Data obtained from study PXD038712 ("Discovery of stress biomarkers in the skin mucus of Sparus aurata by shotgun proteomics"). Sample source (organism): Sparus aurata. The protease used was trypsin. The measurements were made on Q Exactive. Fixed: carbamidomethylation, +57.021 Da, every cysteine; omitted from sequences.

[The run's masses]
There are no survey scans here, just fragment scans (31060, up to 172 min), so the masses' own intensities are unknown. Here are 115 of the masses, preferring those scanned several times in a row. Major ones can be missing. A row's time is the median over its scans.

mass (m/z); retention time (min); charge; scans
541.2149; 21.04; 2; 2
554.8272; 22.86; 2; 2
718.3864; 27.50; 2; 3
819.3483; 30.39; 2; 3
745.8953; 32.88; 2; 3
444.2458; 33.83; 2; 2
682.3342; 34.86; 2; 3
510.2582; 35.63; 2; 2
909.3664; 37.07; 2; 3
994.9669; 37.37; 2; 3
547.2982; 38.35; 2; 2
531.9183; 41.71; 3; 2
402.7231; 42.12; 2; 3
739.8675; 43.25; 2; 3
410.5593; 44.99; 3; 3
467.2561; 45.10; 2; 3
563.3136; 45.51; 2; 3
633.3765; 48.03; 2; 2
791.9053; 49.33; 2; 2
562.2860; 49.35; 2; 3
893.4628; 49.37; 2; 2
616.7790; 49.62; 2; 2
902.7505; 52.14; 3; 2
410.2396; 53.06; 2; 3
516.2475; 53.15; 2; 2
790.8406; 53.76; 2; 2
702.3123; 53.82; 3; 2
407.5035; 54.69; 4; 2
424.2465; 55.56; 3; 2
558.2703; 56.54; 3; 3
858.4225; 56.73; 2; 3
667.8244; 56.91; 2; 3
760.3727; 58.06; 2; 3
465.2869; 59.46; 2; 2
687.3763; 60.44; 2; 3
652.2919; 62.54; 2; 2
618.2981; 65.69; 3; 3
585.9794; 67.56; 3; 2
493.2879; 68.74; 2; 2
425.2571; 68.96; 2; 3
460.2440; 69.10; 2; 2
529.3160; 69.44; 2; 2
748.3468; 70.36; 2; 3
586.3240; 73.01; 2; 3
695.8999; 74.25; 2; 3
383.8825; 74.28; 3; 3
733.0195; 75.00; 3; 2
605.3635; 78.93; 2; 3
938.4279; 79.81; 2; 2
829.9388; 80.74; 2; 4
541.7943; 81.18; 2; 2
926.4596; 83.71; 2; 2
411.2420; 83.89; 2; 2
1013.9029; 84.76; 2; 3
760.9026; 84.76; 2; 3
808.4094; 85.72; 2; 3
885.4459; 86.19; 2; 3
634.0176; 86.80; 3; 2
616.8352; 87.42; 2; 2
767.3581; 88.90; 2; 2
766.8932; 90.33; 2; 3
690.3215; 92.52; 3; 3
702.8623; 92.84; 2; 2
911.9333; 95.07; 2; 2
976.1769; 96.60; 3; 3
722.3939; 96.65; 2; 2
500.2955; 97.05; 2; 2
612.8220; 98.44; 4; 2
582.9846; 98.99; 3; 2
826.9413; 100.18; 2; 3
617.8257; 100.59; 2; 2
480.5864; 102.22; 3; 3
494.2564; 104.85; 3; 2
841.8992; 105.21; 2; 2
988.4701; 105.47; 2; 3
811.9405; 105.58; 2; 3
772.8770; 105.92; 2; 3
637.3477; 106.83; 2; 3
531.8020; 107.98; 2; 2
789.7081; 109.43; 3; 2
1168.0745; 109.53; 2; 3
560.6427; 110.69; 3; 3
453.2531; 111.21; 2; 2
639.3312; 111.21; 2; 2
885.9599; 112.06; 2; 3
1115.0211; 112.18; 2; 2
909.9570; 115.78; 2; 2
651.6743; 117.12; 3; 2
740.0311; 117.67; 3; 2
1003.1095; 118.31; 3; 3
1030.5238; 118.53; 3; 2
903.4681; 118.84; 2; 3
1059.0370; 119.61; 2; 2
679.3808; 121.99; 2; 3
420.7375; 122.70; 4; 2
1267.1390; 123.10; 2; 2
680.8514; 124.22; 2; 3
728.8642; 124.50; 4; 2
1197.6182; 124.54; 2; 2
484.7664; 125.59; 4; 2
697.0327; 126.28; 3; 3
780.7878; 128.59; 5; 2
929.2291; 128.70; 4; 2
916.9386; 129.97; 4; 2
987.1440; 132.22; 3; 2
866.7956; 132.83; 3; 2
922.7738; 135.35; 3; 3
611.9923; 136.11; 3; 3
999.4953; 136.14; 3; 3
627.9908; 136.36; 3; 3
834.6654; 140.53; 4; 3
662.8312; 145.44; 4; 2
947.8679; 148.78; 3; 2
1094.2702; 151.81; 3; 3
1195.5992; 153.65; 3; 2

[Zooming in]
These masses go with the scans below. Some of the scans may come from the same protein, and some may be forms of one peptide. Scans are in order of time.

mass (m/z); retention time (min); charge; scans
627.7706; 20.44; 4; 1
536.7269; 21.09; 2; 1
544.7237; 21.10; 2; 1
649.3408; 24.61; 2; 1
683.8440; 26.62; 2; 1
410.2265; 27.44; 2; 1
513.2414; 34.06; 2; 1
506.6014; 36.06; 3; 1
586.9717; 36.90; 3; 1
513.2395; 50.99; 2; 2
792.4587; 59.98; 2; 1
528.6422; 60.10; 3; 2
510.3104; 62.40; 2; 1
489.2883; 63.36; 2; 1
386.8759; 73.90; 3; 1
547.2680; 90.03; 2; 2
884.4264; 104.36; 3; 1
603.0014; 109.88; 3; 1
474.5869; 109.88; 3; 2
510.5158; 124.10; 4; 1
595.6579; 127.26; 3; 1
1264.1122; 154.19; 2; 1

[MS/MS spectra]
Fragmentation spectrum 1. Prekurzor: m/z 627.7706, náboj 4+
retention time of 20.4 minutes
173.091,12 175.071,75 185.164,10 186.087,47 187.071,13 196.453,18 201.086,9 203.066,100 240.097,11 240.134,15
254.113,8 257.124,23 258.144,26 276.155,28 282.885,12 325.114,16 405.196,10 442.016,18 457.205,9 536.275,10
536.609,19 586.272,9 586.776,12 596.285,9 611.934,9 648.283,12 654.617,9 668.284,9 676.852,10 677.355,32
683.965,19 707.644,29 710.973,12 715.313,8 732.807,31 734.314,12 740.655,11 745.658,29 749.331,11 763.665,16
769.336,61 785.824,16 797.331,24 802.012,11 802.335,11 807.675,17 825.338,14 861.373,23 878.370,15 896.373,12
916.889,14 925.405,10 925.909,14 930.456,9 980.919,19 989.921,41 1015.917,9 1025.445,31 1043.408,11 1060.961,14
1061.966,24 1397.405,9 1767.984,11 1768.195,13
Suggested sequence: SDANAAEQKEERDADETNEEEK
Certainty: 99%
From: THUMP domain-containing protein 1 (THUMPD1, A0A671TQC2)
Explained peaks: AE-CO internal 173.091; a2 175.071; AN internal 186.087; DA internal 187.071; AE internal 201.086; b2 203.066; ANA internal 257.124; y2-H2O 258.144; y2 276.155; y3 405.196; y5 648.283; y11(2+) 668.284; y17(3+) 683.965; y18(3+) 707.644; y12(2+) 732.807; y19(3+) 745.658; y6 749.331; y20(3+) 769.336; y13(2+) 797.331; y21(3+) 807.675; y14(2+) 861.373; y7 878.370; y15-NH3(2+) 916.889; y15(2+) 925.405; y15(2+) iso1 925.909; y16-H2O(2+) 980.919; y16(2+) 989.921; y17(2+) 1025.445; y18(2+) 1060.961

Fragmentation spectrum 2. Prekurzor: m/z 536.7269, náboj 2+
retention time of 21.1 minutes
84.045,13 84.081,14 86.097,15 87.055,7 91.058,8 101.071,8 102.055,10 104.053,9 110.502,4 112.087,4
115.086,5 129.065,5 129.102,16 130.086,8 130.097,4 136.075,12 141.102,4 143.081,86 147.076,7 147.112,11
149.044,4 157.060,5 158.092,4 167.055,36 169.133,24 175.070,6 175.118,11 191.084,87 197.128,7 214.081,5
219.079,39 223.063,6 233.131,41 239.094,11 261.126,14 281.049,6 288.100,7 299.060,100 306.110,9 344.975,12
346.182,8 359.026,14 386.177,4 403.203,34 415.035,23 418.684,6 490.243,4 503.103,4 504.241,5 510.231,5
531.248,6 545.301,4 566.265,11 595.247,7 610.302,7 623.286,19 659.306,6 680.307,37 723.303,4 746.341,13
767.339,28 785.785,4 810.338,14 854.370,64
Suggested sequence: SMSSGGYGGGGR
Certainty: 99%
From: Keratin, type I cytoskeletal 13-like (LOC115575999, A0A671WEC4) (or a close relative)
Explained peaks: M immonium 104.053; R-NH3 immonium 112.087; Y immonium 136.075; y1-NH3 158.092; y1 175.118; a2 191.084; b2 219.079; b3-H2O 288.100; b3 306.110; y4 346.182; y5-NH3 386.177; y5 403.203; y10-H2O(2+) 418.684; y6 566.265; y7 623.286; y8 680.307; y9 767.339; y10 854.370

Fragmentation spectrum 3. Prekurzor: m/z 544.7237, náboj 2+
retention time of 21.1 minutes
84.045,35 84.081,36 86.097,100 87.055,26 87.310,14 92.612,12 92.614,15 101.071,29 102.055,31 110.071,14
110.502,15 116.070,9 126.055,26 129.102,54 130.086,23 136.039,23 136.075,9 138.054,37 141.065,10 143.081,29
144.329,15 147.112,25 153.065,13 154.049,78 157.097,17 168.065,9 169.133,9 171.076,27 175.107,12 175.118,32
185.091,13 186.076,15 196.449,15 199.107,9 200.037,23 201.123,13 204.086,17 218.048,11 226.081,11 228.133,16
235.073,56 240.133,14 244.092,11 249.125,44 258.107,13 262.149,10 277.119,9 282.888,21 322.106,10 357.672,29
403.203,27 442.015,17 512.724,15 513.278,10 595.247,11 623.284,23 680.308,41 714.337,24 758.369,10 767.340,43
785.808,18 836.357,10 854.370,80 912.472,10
Against scan 2, this peptide measures about 15.99 Da heavier. Shared peaks include scan 2's y1, y5, y7, y8, y9 and y10. Shifted by that mass: scan 2's b2 to 235.073, b3 to 322.106.
Suggested sequence: SM[Oxidation]SSGGYGGGGR
Certainty: 99%
From: Keratin, type I cytoskeletal 13-like (LOC115575999, A0A671WEC4) (or a close relative)
Explained peaks: Y immonium 136.075; b2-CH4SO 171.076; y1 175.118; b2 235.073; b3-CH4SO 258.107; b3 322.106; y5 403.203; precursor-CH4SO(2+) 512.724; y7 623.284; y8 680.308; y9 767.340; y10-H2O 836.357; y10 854.370

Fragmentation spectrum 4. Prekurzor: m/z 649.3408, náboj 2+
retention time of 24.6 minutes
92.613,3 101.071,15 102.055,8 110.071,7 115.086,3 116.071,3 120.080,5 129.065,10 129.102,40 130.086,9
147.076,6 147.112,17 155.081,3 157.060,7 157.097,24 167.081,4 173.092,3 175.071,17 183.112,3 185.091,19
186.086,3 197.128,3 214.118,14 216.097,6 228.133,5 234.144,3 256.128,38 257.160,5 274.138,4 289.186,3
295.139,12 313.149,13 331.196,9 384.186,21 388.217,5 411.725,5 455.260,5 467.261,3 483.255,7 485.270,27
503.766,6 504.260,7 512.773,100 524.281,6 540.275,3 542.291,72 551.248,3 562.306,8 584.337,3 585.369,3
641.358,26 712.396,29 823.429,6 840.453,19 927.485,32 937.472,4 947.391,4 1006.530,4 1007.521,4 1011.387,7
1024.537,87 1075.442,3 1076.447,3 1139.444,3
Suggested sequence: SSVPSQAVGPGPSK
Certainty: 99%
From: IST1 homolog (IST1, A0A671TQV3)
Explained peaks: Q immonium 101.071; y1-H2O 129.102; y1-NH3 130.086; a2 147.076; y1 147.112; GP internal 155.081; b2-H2O 157.060; PS-H2O internal 167.081; b2 175.071; PS internal 185.091; VP internal 197.128; SQ internal 216.097; AVG internal 228.133; y2 234.144; b3-H2O 256.128; b3 274.138; PSQ-H2O internal 295.139; PSQ internal 313.149; y3 331.196; PSQA internal 384.186; y4 388.217; y9-H2O(2+) 411.725; y5-H2O 467.261; PSQAV internal 483.255; y5 485.270; y11-H2O(2+) 503.766; y11-NH3(2+) 504.260; y11(2+) 512.773; y6-H2O 524.281; PSQAVG internal 540.275; y6 542.291; y12(2+) 562.306; y7 641.358; y8 712.396; y9-NH3 823.429; y9 840.453; y10 927.485; y11-H2O 1006.530; y11 1024.537
Likely interfering peptide: GVGASDEEM[Oxidation]DAAK (2+, m/z 648.27): b2 157.097; b3 214.118; y3 289.186; y5 551.248; y9 1011.387; y11 1139.444

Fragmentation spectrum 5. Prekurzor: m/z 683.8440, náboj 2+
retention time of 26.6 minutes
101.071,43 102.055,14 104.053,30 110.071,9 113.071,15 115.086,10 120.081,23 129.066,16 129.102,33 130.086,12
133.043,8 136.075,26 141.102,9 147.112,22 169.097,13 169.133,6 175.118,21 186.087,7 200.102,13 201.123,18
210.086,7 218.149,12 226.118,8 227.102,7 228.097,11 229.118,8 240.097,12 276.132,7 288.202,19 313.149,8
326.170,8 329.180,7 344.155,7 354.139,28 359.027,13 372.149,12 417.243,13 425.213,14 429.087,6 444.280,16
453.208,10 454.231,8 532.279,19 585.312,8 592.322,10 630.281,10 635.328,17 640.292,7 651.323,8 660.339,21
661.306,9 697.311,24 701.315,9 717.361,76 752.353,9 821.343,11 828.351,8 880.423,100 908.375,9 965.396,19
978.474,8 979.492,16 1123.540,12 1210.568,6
Suggested sequence: RSGSVYGGAGGSGVR
Certainty: 99%
From: Keratin, type I cytoskeletal 13-like (LOC115575999, A0A671WEC4) (or a close relative)
Explained peaks: Y immonium 136.075; y1 175.118; GGA internal 186.087; y6 532.279; y7-H2O 585.312; y8 660.339; y9 717.361; y10 880.423; y11 979.492; y13 1123.540; y14 1210.568

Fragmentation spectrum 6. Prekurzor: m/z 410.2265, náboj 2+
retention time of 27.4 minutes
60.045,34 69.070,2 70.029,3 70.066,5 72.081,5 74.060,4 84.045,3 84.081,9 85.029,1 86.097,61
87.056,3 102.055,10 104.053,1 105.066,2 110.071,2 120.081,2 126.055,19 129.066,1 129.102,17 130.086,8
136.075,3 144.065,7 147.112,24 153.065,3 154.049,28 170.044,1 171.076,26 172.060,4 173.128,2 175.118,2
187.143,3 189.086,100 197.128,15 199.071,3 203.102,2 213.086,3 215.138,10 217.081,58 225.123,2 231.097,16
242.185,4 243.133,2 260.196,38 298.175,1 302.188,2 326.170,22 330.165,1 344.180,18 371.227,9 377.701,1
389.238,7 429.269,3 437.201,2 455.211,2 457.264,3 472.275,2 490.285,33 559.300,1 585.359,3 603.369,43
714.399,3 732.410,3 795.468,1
Suggested sequence: SEITEIK
Certainty: 98%
From: Keratin, type I cytoskeletal 13-like (LOC115575999, A0A671WEC4) (or a close relative)
Explained peaks: a1 60.045; T immonium 74.060; E-H2O immonium 84.045; K-NH3 immonium 84.081; L/I immonium 86.097; E immonium 102.055; y1-H2O 129.102; y1-NH3 130.086; y1 147.112; IT-CO internal 187.143; a2 189.086; IT-H2O internal 197.128; b2-H2O 199.071; TE-CO internal 203.102; TE-H2O internal 213.086; IT internal 215.138; b2 217.081; EI-H2O internal 225.123; TE internal 231.097; y2-H2O 242.185; EI internal 243.133; y2 260.196; y5(2+) 302.188; EIT-H2O internal 326.170; b3 330.165; EIT internal 344.180; y3-H2O 371.227; y3 389.238; ITEI internal 457.264; y4-H2O 472.275; y4 490.285; y5-H2O 585.359; y5 603.369; y6-H2O 714.399; y6 732.410

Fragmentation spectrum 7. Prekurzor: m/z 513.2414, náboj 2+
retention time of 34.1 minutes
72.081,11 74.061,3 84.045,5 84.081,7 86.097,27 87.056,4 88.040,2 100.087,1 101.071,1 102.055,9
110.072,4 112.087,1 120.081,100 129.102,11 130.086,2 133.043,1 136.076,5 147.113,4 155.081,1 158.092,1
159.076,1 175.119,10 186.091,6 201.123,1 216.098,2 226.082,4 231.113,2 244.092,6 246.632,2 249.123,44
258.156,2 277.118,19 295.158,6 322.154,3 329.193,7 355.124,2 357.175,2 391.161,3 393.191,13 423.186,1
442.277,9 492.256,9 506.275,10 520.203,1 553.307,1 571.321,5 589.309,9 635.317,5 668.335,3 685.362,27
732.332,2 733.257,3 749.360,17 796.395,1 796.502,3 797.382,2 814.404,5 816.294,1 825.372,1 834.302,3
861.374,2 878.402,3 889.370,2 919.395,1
Suggested sequence: FENELAM[Oxidation]R
Certainty: 80%
Runners-up: FENELSMR - 20%
From: Keratin, type I cytoskeletal 13-like (LOC115575999, A0A671WEC4) (or a close relative), if the peptide is right
Explained peaks (best match): E-H2O immonium 84.045; L/I immonium 86.097; N immonium 87.056; E immonium 102.055; R-NH3 immonium 112.087; F immonium 120.081; y1-NH3 158.092; y1 175.119; EN-CO internal 216.098; EN-H2O internal 226.082; EN internal 244.092; a2 249.123; y2-CH4SO 258.156; b2 277.118; y2 322.154; y3-CH4SO 329.193; NEL internal 357.175; b3 391.161; y3 393.191; y4-CH4SO 442.277; y4 506.275; b4 520.203; y5-CH4SO 571.321; y5 635.317; y6-CH4SO 685.362; y6-NH3 732.332; y6 749.360; y7-CH4SO 814.404; y7-NH3 861.374; y7 878.402

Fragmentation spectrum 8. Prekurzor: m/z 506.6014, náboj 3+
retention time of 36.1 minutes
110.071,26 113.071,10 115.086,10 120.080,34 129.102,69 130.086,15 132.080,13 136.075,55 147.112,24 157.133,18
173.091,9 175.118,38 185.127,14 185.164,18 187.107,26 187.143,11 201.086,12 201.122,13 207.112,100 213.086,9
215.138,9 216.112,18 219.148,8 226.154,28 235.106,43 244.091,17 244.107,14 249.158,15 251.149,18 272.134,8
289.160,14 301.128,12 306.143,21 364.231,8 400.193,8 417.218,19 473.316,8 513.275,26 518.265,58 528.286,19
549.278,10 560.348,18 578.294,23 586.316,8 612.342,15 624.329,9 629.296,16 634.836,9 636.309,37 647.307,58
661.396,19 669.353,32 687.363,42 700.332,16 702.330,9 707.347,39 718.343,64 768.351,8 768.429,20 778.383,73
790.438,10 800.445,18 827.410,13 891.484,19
Suggested sequence: KASLEGTLAETQNR
Certainty: 99%
From: Keratin, type I cytoskeletal 13-like (LOC115575999, A0A671WEC4) (or a close relative)
Explained peaks: y1 175.118; y2-NH3 272.134; y2 289.160; y3-NH3 400.193; y3 417.218; y4 518.265; b6 586.316; y5-H2O 629.296; y5 647.307; b7-H2O 669.353; b7 687.363; y6-H2O 700.332; y6 718.343; b8 800.445

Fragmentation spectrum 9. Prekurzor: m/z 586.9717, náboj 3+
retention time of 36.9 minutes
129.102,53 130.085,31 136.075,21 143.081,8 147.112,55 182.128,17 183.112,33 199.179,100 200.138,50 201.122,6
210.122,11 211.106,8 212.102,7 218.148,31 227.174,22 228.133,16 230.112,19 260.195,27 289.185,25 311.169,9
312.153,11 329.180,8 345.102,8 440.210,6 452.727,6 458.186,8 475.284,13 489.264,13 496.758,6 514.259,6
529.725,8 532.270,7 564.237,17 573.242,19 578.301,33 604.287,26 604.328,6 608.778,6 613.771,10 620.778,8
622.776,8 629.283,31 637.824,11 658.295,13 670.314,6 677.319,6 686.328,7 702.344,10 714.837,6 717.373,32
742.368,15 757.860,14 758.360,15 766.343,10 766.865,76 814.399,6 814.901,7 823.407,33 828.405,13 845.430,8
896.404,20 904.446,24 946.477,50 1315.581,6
Suggested sequence: IIEEVRDHYESVAAK
Certainty: 99%
From: Keratin, type I cytoskeletal 13-like (LOC115575999, A0A671WEC4) (or a close relative)
Explained peaks: y1-H2O 129.102; y1-NH3 130.085; Y immonium 136.075; AA internal 143.081; y1 147.112; a2 199.179; y2-H2O 200.138; y2-NH3 201.122; y2 218.148; b2 227.174; y3 289.185; SVAA internal 329.180; y8(2+) 452.727; y5 475.284; b8(2+) 496.758; EEVR internal 514.259; y6 604.328; y11(2+) 637.824; b11-H2O(2+) 677.319; b11(2+) 686.328; y12(2+) 702.344; y13-H2O(2+) 757.860; y13-NH3(2+) 758.360; y13(2+) 766.865; y14-H2O(2+) 814.399; y14-NH3(2+) 814.901; y14(2+) 823.407; y8 904.446

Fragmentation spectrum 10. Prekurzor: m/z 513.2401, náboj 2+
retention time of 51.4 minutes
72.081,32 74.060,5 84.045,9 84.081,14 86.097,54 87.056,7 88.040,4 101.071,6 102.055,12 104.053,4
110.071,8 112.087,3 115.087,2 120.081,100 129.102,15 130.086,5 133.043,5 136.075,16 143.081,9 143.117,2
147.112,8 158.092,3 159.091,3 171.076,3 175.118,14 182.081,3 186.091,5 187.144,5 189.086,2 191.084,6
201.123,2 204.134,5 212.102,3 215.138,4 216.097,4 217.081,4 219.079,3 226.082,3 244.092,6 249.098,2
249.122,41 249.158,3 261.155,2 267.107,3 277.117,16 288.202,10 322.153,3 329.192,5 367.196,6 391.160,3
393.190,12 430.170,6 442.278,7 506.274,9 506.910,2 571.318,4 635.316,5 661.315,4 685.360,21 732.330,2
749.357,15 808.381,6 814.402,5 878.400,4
Suggested sequence: FENELAM[Oxidation]R
Certainty: 80%
Runners-up: FENELSMR - 20%
From: Keratin, type I cytoskeletal 13-like (LOC115575999, A0A671WEC4) (or a close relative), if the peptide is right
Explained peaks (best match): E-H2O immonium 84.045; L/I immonium 86.097; N immonium 87.056; E immonium 102.055; M immonium 104.053; R-NH3 immonium 112.087; F immonium 120.081; y1-NH3 158.092; y1 175.118; AM[Oxidation]-CO internal 191.084; EN-CO internal 216.097; AM[Oxidation] internal 219.079; EN-H2O internal 226.082; EN internal 244.092; a2 249.122; b2 277.117; y2 322.153; y3-CH4SO 329.192; b3 391.160; y3 393.190; y4-CH4SO 442.278; y4 506.274; y5-CH4SO 571.318; y5 635.316; y6-CH4SO 685.360; y6-NH3 732.330; y6 749.357; y7-CH4SO 814.402; y7 878.400

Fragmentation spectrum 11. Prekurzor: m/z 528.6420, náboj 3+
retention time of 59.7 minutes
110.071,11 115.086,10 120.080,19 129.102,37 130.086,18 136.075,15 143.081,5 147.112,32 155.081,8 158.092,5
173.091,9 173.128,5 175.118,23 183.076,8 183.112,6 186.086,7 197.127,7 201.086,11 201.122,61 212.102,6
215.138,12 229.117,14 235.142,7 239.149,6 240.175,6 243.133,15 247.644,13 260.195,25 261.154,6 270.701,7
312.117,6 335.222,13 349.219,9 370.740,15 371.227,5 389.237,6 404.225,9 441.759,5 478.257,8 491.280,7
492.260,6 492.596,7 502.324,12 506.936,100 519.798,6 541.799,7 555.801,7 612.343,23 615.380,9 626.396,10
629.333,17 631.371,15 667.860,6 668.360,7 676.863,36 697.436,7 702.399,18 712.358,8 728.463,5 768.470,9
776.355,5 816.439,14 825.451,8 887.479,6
Suggested sequence: VRKLEAANAELELK
Certainty: 99%
From: Keratin, type I cytoskeletal 13-like (LOC115575999, A0A671WEC4) (or a close relative)
Explained peaks: b2-NH3(2+) 120.080; y1-H2O 129.102; y1-NH3 130.086; y1 147.112; b2-NH3 239.149; b4-H2O(2+) 240.175; y2 260.195; b6(2+) 349.219; y3-H2O 371.227; y3 389.237; b8(2+) 441.759; y4 502.324; b10(2+) 541.799; b5 626.396; b6 697.436; y6 702.399; b7 768.470; y7 816.439; y8 887.479

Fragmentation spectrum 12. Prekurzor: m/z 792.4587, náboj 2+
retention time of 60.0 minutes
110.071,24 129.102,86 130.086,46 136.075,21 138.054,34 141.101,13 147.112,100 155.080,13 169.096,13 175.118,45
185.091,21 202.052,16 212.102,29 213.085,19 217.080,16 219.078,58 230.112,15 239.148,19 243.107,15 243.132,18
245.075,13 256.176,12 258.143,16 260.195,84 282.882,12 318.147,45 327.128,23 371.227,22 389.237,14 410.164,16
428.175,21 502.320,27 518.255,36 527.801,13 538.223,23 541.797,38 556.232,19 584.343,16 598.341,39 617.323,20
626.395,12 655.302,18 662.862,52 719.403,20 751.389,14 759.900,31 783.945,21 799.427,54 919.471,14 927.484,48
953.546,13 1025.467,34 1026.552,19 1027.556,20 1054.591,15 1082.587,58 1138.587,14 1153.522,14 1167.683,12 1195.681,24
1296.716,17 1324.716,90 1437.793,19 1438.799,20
Same neutral mass as scan 11, at another charge and at about the same time. Shared peaks include that scan's b5, b10(2+), y1, y2, y3 and y4.
Suggested sequence: VRKLEAANAELELK
Certainty: 99%
From: Keratin, type I cytoskeletal 13-like (LOC115575999, A0A671WEC4) (or a close relative)
Explained peaks: y1-H2O 129.102; y1-NH3 130.086; y1 147.112; b2-NH3 239.148; LE internal 243.132; b2 256.176; y2 260.195; y3-H2O 371.227; y3 389.237; y4 502.320; b10(2+) 541.797; b11(2+) 598.341; b5 626.395; b12(2+) 662.862; b13(2+) 719.403; precursor-NH3(2+) 783.945; b9 953.546; a10 1054.591; b10 1082.587; a11 1167.683; b11 1195.681; a12 1296.716; b12 1324.716; b13 1437.793; b13 iso1 1438.799

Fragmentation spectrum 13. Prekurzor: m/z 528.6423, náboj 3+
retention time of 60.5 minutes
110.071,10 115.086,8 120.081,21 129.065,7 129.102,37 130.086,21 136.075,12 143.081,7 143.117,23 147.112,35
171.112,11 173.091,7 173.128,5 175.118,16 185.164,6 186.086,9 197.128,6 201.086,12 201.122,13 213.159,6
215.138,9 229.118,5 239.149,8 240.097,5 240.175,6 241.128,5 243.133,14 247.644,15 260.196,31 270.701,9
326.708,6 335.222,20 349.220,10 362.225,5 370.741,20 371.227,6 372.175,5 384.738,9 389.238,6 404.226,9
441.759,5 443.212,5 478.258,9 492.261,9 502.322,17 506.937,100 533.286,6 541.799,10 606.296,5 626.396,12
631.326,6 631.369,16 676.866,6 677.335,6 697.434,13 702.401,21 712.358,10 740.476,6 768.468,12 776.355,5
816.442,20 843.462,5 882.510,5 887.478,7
Same precursor as scan 11. The peaks in common include that scan's b10(2+), y1, y2, y3, y4, y6, y7 and y8.
Suggested sequence: VRKLEAANAELELK
Certainty: 99%
From: Keratin, type I cytoskeletal 13-like (LOC115575999, A0A671WEC4) (or a close relative)
Explained peaks: b2-NH3(2+) 120.081; y1-H2O 129.102; y1-NH3 130.086; y1 147.112; b2-NH3 239.149; b4-H2O(2+) 240.175; y2 260.196; b6(2+) 349.220; y3-H2O 371.227; ELE internal 372.175; b7(2+) 384.738; y3 389.238; b8(2+) 441.759; AELE internal 443.212; y4 502.322; b10-NH3(2+) 533.286; b10(2+) 541.799; b5 626.396; y5 631.369; b6 697.434; y6 702.401; a7 740.476; b7 768.468; y7 816.442; b8 882.510; y8 887.478

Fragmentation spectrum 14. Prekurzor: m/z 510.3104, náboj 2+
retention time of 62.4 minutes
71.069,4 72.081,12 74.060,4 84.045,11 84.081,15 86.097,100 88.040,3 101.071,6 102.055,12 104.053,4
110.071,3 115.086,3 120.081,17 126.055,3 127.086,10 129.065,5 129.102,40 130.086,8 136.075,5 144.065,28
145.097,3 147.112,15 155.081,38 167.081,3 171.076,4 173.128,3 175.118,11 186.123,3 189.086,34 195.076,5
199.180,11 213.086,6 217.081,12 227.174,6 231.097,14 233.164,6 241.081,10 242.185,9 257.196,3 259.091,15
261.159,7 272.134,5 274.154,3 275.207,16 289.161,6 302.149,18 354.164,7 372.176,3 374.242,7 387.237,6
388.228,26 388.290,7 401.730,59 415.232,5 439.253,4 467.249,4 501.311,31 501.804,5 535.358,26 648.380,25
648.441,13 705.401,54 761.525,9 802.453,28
Suggested sequence: EELIFLKK
Certainty: 99%
From: Keratin, type I cytoskeletal 13-like (LOC115575999, A0A671WEC4) (or a close relative)
Explained peaks: E-H2O immonium 84.045; K-NH3 immonium 84.081; L/I immonium 86.097; a1 102.055; F immonium 120.081; y1-H2O 129.102; y1-NH3 130.086; y1 147.112; a2 231.097; b2-H2O 241.081; y2-H2O 257.196; b2 259.091; y2 275.207; b3-H2O 354.164; b3 372.176; LIF internal 374.242; y3 388.290; b4-H2O 467.249; y4 535.358; y5 648.441; y6 761.525
Likely interfering peptide: DTPGFIVNR (2+, m/z 509.77): y1 175.118; b2 217.081; y2 289.161; y3 388.228; y4 501.311; y5 648.380; y6 705.401; y7 802.453

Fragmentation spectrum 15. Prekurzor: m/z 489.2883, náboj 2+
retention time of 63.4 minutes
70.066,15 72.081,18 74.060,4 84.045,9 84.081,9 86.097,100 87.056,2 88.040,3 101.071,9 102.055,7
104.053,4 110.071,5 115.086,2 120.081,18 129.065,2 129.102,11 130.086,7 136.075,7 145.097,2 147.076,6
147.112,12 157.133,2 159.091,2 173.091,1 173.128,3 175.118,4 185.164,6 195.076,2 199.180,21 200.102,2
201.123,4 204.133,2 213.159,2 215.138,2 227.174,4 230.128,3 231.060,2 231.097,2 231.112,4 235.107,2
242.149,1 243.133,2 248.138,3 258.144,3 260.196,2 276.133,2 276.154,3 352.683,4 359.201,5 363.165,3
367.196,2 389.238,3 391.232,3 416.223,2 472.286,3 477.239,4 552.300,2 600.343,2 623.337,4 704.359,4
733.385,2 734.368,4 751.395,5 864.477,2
Suggested sequence: LLQAYLEK
Certainty: 99%
From: Exportin-2 (CSE1L, A0A671U0K0)
Explained peaks: E-H2O immonium 84.045; K-NH3 immonium 84.081; L/I immonium 86.097; Q immonium 101.071; E immonium 102.055; y1-H2O 129.102; y1-NH3 130.086; Y immonium 136.075; y1 147.112; a2 199.180; QA internal 200.102; LE-CO internal 215.138; b2 227.174; AY internal 235.107; LQ internal 242.149; LE internal 243.133; y2-H2O 258.144; y2 276.154; QAY internal 363.165; y6-H2O(2+) 367.196; y3 389.238; y4 552.300; y5 623.337; y6-H2O 733.385; y6-NH3 734.368; y6 751.395; y7 864.477

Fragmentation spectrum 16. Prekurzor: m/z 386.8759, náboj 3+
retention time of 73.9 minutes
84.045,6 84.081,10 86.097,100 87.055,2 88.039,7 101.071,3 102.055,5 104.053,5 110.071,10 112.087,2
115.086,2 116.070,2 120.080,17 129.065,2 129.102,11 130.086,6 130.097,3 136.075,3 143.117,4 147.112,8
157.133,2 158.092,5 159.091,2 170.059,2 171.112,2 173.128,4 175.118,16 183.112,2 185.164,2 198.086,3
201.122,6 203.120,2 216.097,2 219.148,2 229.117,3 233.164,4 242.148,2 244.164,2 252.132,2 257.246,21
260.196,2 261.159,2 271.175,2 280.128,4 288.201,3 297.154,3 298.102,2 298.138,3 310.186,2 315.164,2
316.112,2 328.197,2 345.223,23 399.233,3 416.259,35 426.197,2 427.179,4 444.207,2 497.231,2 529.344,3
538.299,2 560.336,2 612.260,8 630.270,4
Suggested sequence: QSVEADIAGLR
Certainty: 99%
From: Keratin, type I cytoskeletal 13-like (LOC115575999, A0A671WEC4) (or a close relative)
Explained peaks: E-H2O immonium 84.045; L/I immonium 86.097; D immonium 88.039; a1 101.071; E immonium 102.055; R-NH3 immonium 112.087; AG internal 129.065; GL-CO internal 143.117; y1-NH3 158.092; GL internal 171.112; y1 175.118; b2-H2O 198.086; VE-CO internal 201.122; b2 216.097; VE internal 229.117; IAG internal 242.148; y2-NH3 271.175; y2 288.201; b3-H2O 297.154; EAD-H2O internal 298.102; b3-NH3 298.138; b3 315.164; EAD internal 316.112; y3-NH3 328.197; y3 345.223; y4-NH3 399.233; y4 416.259; b4-H2O 426.197; b4-NH3 427.179; b4 444.207; b5-H2O 497.231; y5 529.344; b6-H2O 612.260; b6 630.270

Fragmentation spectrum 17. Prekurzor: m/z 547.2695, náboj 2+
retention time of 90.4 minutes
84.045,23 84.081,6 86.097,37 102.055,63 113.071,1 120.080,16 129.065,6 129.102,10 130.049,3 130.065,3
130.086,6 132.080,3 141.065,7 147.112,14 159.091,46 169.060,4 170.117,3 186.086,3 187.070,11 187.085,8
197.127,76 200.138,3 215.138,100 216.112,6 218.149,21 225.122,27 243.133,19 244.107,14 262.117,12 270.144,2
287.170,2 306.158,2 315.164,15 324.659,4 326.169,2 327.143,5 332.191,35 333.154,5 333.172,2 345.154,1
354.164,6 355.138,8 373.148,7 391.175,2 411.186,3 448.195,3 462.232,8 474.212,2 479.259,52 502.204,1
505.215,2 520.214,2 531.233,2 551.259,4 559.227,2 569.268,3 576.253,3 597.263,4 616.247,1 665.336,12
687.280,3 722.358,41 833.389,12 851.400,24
Suggested sequence: ELEGWFNAK
Certainty: 99%
From: Keratin, type I cytoskeletal 13-like (LOC115575999, A0A671WEC4) (or a close relative)
Explained peaks: E-H2O immonium 84.045; K-NH3 immonium 84.081; L/I immonium 86.097; a1 102.055; F immonium 120.080; y1-H2O 129.102; y1-NH3 130.086; y1 147.112; W immonium 159.091; EG-H2O internal 169.060; NA internal 186.086; EG internal 187.070; y2-H2O 200.138; a2 215.138; GW-CO internal 216.112; y2 218.149; b2-H2O 225.122; b2 243.133; GW internal 244.107; FN internal 262.117; y3-NH3 315.164; y5-NH3(2+) 324.659; y3 332.191; FNA internal 333.154; y5(2+) 333.172; b3-H2O 354.164; EGW-H2O internal 355.138; EGW internal 373.148; GWF internal 391.175; b4-H2O 411.186; WFN internal 448.195; y4-NH3 462.232; y4 479.259; GWFN internal 505.215; EGWF internal 520.214; b5-H2O 597.263; y5 665.336; y6 722.358; y7-H2O 833.389; y7 851.400

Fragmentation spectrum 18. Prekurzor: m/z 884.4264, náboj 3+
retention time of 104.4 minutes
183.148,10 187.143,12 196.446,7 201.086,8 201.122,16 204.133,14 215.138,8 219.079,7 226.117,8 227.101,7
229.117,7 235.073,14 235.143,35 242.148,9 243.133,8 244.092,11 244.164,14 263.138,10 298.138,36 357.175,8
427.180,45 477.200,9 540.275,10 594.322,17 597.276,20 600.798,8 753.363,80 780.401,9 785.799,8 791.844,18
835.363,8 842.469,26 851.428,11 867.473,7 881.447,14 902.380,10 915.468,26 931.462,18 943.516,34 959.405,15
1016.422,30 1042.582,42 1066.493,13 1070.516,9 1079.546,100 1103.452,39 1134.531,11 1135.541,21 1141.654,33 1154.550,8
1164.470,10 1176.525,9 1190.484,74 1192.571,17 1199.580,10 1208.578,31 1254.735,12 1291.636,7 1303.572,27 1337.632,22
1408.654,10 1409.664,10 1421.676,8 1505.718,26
Suggested sequence: RSGSVYGGAGGSGVRISSGGSSMSMFGR
Certainty: 90%
From: Keratin, type I cytoskeletal 13-like (LOC115575999, A0A671WEC4) (or a close relative)
Explained peaks: y5 597.276; y8 902.380; y9 959.405; y10 1016.422; y11 1103.452; y12 1190.484; b14 1192.571; y13 1303.572
Likely interfering peptide: TGIDQLVVTPISQAQAK (2+, m/z 884.99): y8 842.469; y9 943.516; y10 1042.582; y11 1141.654; y12 1254.735

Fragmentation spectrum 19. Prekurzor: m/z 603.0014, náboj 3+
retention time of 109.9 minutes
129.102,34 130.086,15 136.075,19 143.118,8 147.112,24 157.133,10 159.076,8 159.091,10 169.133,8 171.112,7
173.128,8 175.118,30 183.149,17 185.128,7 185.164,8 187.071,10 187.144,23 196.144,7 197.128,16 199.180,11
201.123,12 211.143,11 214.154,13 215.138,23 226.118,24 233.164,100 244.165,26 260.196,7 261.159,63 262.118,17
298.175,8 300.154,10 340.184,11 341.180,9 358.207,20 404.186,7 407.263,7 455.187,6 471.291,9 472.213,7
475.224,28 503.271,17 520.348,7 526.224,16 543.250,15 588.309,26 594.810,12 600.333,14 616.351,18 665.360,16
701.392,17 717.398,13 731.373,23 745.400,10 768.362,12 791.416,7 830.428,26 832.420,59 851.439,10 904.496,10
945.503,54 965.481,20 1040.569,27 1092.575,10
Suggested sequence: RFQALESGANNVIFIK
Certainty: 90%
From: THUMP domain-containing protein 1 (THUMPD1, A0A671TQC2)
Explained peaks: y1-H2O 129.102; y1-NH3 130.086; y1 147.112; y2 260.196; y3 407.263; b4 503.271; y4 520.348; b5 616.351; a6 717.398; b6 745.400; b7 832.420

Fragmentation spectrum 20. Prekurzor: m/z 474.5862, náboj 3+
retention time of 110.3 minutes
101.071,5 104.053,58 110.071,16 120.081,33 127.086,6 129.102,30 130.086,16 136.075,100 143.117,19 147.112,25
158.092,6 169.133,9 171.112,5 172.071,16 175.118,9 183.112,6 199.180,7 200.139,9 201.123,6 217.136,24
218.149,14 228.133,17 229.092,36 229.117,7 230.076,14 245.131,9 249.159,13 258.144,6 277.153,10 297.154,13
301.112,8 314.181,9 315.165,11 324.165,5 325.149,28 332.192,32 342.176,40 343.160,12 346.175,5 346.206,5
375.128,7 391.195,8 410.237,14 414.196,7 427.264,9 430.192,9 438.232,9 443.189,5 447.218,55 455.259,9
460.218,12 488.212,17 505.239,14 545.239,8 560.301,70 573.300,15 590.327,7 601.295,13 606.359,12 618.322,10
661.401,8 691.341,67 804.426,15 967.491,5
Suggested sequence: INGGIYLMIDNAK
Certainty: 98%
From: Keratin, type I cytoskeletal 13-like (LOC115575999, A0A671WEC4) (or a close relative)
Explained peaks: M immonium 104.053; y1-H2O 129.102; y1-NH3 130.086; Y immonium 136.075; GI-CO internal 143.117; y1 147.112; GI internal 171.112; NG internal 172.071; a2 200.139; y2-NH3 201.123; LM-CO internal 217.136; y2 218.149; b2 228.133; NGG internal 229.092; ID internal 229.117; DN internal 230.076; LM internal 245.131; IY-CO internal 249.159; IY internal 277.153; DNA internal 301.112; y3-H2O 314.181; y3-NH3 315.165; b4-H2O 324.165; b4-NH3 325.149; y3 332.192; b4 342.176; IDN internal 343.160; y6(2+) 346.175; GGIY internal 391.195; IDNA internal 414.196; a5 427.264; y4-NH3 430.192; b5-NH3 438.232; y4 447.218; b5 455.259; y5 560.301; a6 590.327; b6-NH3 601.295; b6 618.322; y6 691.341; y7 804.426; y8 967.491

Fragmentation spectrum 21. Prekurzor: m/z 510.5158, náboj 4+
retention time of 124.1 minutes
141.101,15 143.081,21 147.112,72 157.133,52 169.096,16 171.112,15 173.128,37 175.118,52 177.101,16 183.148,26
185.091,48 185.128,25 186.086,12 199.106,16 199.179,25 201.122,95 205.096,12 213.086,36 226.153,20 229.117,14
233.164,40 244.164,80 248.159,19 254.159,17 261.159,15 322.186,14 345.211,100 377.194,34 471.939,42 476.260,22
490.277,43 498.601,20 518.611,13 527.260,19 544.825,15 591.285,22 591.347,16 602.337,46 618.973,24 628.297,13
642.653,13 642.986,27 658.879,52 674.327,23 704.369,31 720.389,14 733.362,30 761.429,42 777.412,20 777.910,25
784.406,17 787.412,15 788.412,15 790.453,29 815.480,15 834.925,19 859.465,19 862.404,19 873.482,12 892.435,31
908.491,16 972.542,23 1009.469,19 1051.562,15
Suggested sequence: LAADDFRLKFENELAMR
Certainty: 99%
From: Keratin, type I cytoskeletal 13-like (LOC115575999, A0A671WEC4) (or a close relative)
Explained peaks: a2 157.133; y1 175.118; b2 185.128; y3 377.194; y4 490.277; y12(3+) 518.611; y15(3+) 618.973; y16(3+) 642.653; y16(3+) iso1 642.986; y6 733.362; y12(2+) 777.412; y12(2+) iso1 777.910; y13(2+) 834.925; y7 862.404; y14(2+) 892.435; y8 1009.469

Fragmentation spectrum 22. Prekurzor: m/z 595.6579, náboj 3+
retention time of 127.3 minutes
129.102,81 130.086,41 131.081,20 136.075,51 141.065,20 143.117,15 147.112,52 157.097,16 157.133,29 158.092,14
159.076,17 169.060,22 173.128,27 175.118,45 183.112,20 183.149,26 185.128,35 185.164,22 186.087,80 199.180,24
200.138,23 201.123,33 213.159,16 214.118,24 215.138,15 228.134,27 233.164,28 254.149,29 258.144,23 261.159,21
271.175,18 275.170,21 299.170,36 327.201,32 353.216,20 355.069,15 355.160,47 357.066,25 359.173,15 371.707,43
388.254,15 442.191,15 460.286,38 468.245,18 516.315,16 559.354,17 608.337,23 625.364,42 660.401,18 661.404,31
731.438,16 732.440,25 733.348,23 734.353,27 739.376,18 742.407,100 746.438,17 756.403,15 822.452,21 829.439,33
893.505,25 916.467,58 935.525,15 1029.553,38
Suggested sequence: ANIVNLMLSSPEQIQK
Certainty: 99%
From: Exportin-2 (CSE1L, A0A671U0K0)
Explained peaks: y1-H2O 129.102; y1-NH3 130.086; y1 147.112; a2 158.092; b2-NH3 169.060; b2 186.087; y2-NH3 258.144; a3 271.175; y2 275.170; b3 299.170; NIV internal 327.201; PEQ internal 355.160; NLM internal 359.173; y6(2+) 371.707; y3 388.254; SPEQ internal 442.191; PEQI internal 468.245; y4 516.315; b6-NH3 608.337; b6 625.364; b7-NH3 739.376; y6 742.407; b7 756.403; y7 829.439; y8 916.467; y9 1029.553

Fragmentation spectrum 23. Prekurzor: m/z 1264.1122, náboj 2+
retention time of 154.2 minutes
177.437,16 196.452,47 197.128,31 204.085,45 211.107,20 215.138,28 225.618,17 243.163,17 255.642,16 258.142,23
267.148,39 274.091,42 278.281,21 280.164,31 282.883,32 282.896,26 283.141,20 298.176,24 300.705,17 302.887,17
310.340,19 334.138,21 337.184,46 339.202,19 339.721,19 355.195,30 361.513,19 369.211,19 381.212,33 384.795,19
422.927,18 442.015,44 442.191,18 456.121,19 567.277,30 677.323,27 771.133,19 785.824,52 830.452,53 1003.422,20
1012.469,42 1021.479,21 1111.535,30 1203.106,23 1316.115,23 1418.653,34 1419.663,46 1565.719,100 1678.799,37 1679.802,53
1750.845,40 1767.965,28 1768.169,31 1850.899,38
Suggested sequence: FFEGPVTAIFSGYVNSMLGEYAK
Certainty: 90%
From: Exportin-2 (CSE1L, A0A671U0K0)
Explained peaks: a2 267.148; PVT-H2O internal 280.164; PVT internal 298.176; FEG internal 334.138; GPVT internal 355.195; PVTA internal 369.211; y3 381.212; y5 567.277; b6 677.323; y9 1012.469; y10 1111.535; y13 1418.653; y13 iso1 1419.663; y14 1565.719; y15 1678.799; y15 iso1 1679.802; y17 1850.899

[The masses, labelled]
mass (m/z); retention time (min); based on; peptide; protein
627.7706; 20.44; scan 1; SDANAAEQKEERDADETNEEEK; THUMPD1
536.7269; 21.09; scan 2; SMSSGGYGGGGR; Keratin, type I cytoskeletal 13-like (A0A671WEC4) (or a close relative)
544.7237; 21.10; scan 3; SM[Oxidation]SSGGYGGGGR; Keratin, type I cytoskeletal 13-like (A0A671WEC4) (or a close relative)
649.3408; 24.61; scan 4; SSVPSQAVGPGPSK; IST1
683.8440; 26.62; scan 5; RSGSVYGGAGGSGVR; Keratin, type I cytoskeletal 13-like (A0A671WEC4) (or a close relative)
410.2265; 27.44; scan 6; SEITEIK; Keratin, type I cytoskeletal 13-like (A0A671WEC4) (or a close relative)
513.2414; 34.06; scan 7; FENELAM[Oxidation]R (uncertain); Keratin, type I cytoskeletal 13-like (A0A671WEC4) (or a close relative), if the peptide is right
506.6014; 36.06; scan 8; KASLEGTLAETQNR; Keratin, type I cytoskeletal 13-like (A0A671WEC4) (or a close relative)
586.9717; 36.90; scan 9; IIEEVRDHYESVAAK; Keratin, type I cytoskeletal 13-like (A0A671WEC4) (or a close relative)
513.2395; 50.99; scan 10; FENELAM[Oxidation]R (uncertain); Keratin, type I cytoskeletal 13-like (A0A671WEC4) (or a close relative), if the peptide is right
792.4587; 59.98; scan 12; VRKLEAANAELELK; Keratin, type I cytoskeletal 13-like (A0A671WEC4) (or a close relative)
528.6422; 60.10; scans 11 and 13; VRKLEAANAELELK; Keratin, type I cytoskeletal 13-like (A0A671WEC4) (or a close relative)
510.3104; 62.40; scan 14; EELIFLKK; Keratin, type I cytoskeletal 13-like (A0A671WEC4) (or a close relative)
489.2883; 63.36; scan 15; LLQAYLEK; CSE1L
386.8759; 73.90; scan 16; QSVEADIAGLR; Keratin, type I cytoskeletal 13-like (A0A671WEC4) (or a close relative)
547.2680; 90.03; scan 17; ELEGWFNAK; Keratin, type I cytoskeletal 13-like (A0A671WEC4) (or a close relative)
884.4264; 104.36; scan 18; RSGSVYGGAGGSGVRISSGGSSMSMFGR; Keratin, type I cytoskeletal 13-like (A0A671WEC4) (or a close relative)
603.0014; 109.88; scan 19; RFQALESGANNVIFIK; THUMPD1
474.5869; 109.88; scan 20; INGGIYLMIDNAK; Keratin, type I cytoskeletal 13-like (A0A671WEC4) (or a close relative)
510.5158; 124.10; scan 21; LAADDFRLKFENELAMR; Keratin, type I cytoskeletal 13-like (A0A671WEC4) (or a close relative)
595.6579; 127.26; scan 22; ANIVNLMLSSPEQIQK; CSE1L
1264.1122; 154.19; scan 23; FFEGPVTAIFSGYVNSMLGEYAK; CSE1L

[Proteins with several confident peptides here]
- Scans 1 and 19: 2 peptides of THUMP domain-containing protein 1 (THUMPD1, A0A671TQC2). These scans cover residues 108-123 and 275-296 of its 321 residues.
- Scans 2, 3, 5, 6, 8, 9, 11, 12, 13, 14, 16, 17, 18, 20 and 21: 12 peptides of Keratin, type I cytoskeletal 13-like (LOC115575999, A0A671WEC4). These scans cover residues 10-49, 117-130, 166-206, 228-235, 267-281, 285-293, 313-319 and 336-349 of its 461 residues. Scans 7 and 10 may belong here too.
- Scans 15, 22 and 23: 3 peptides of Exportin-2 (CSE1L, A0A671U0K0). These scans cover residues 112-127, 414-436 and 725-732 of its 989 residues.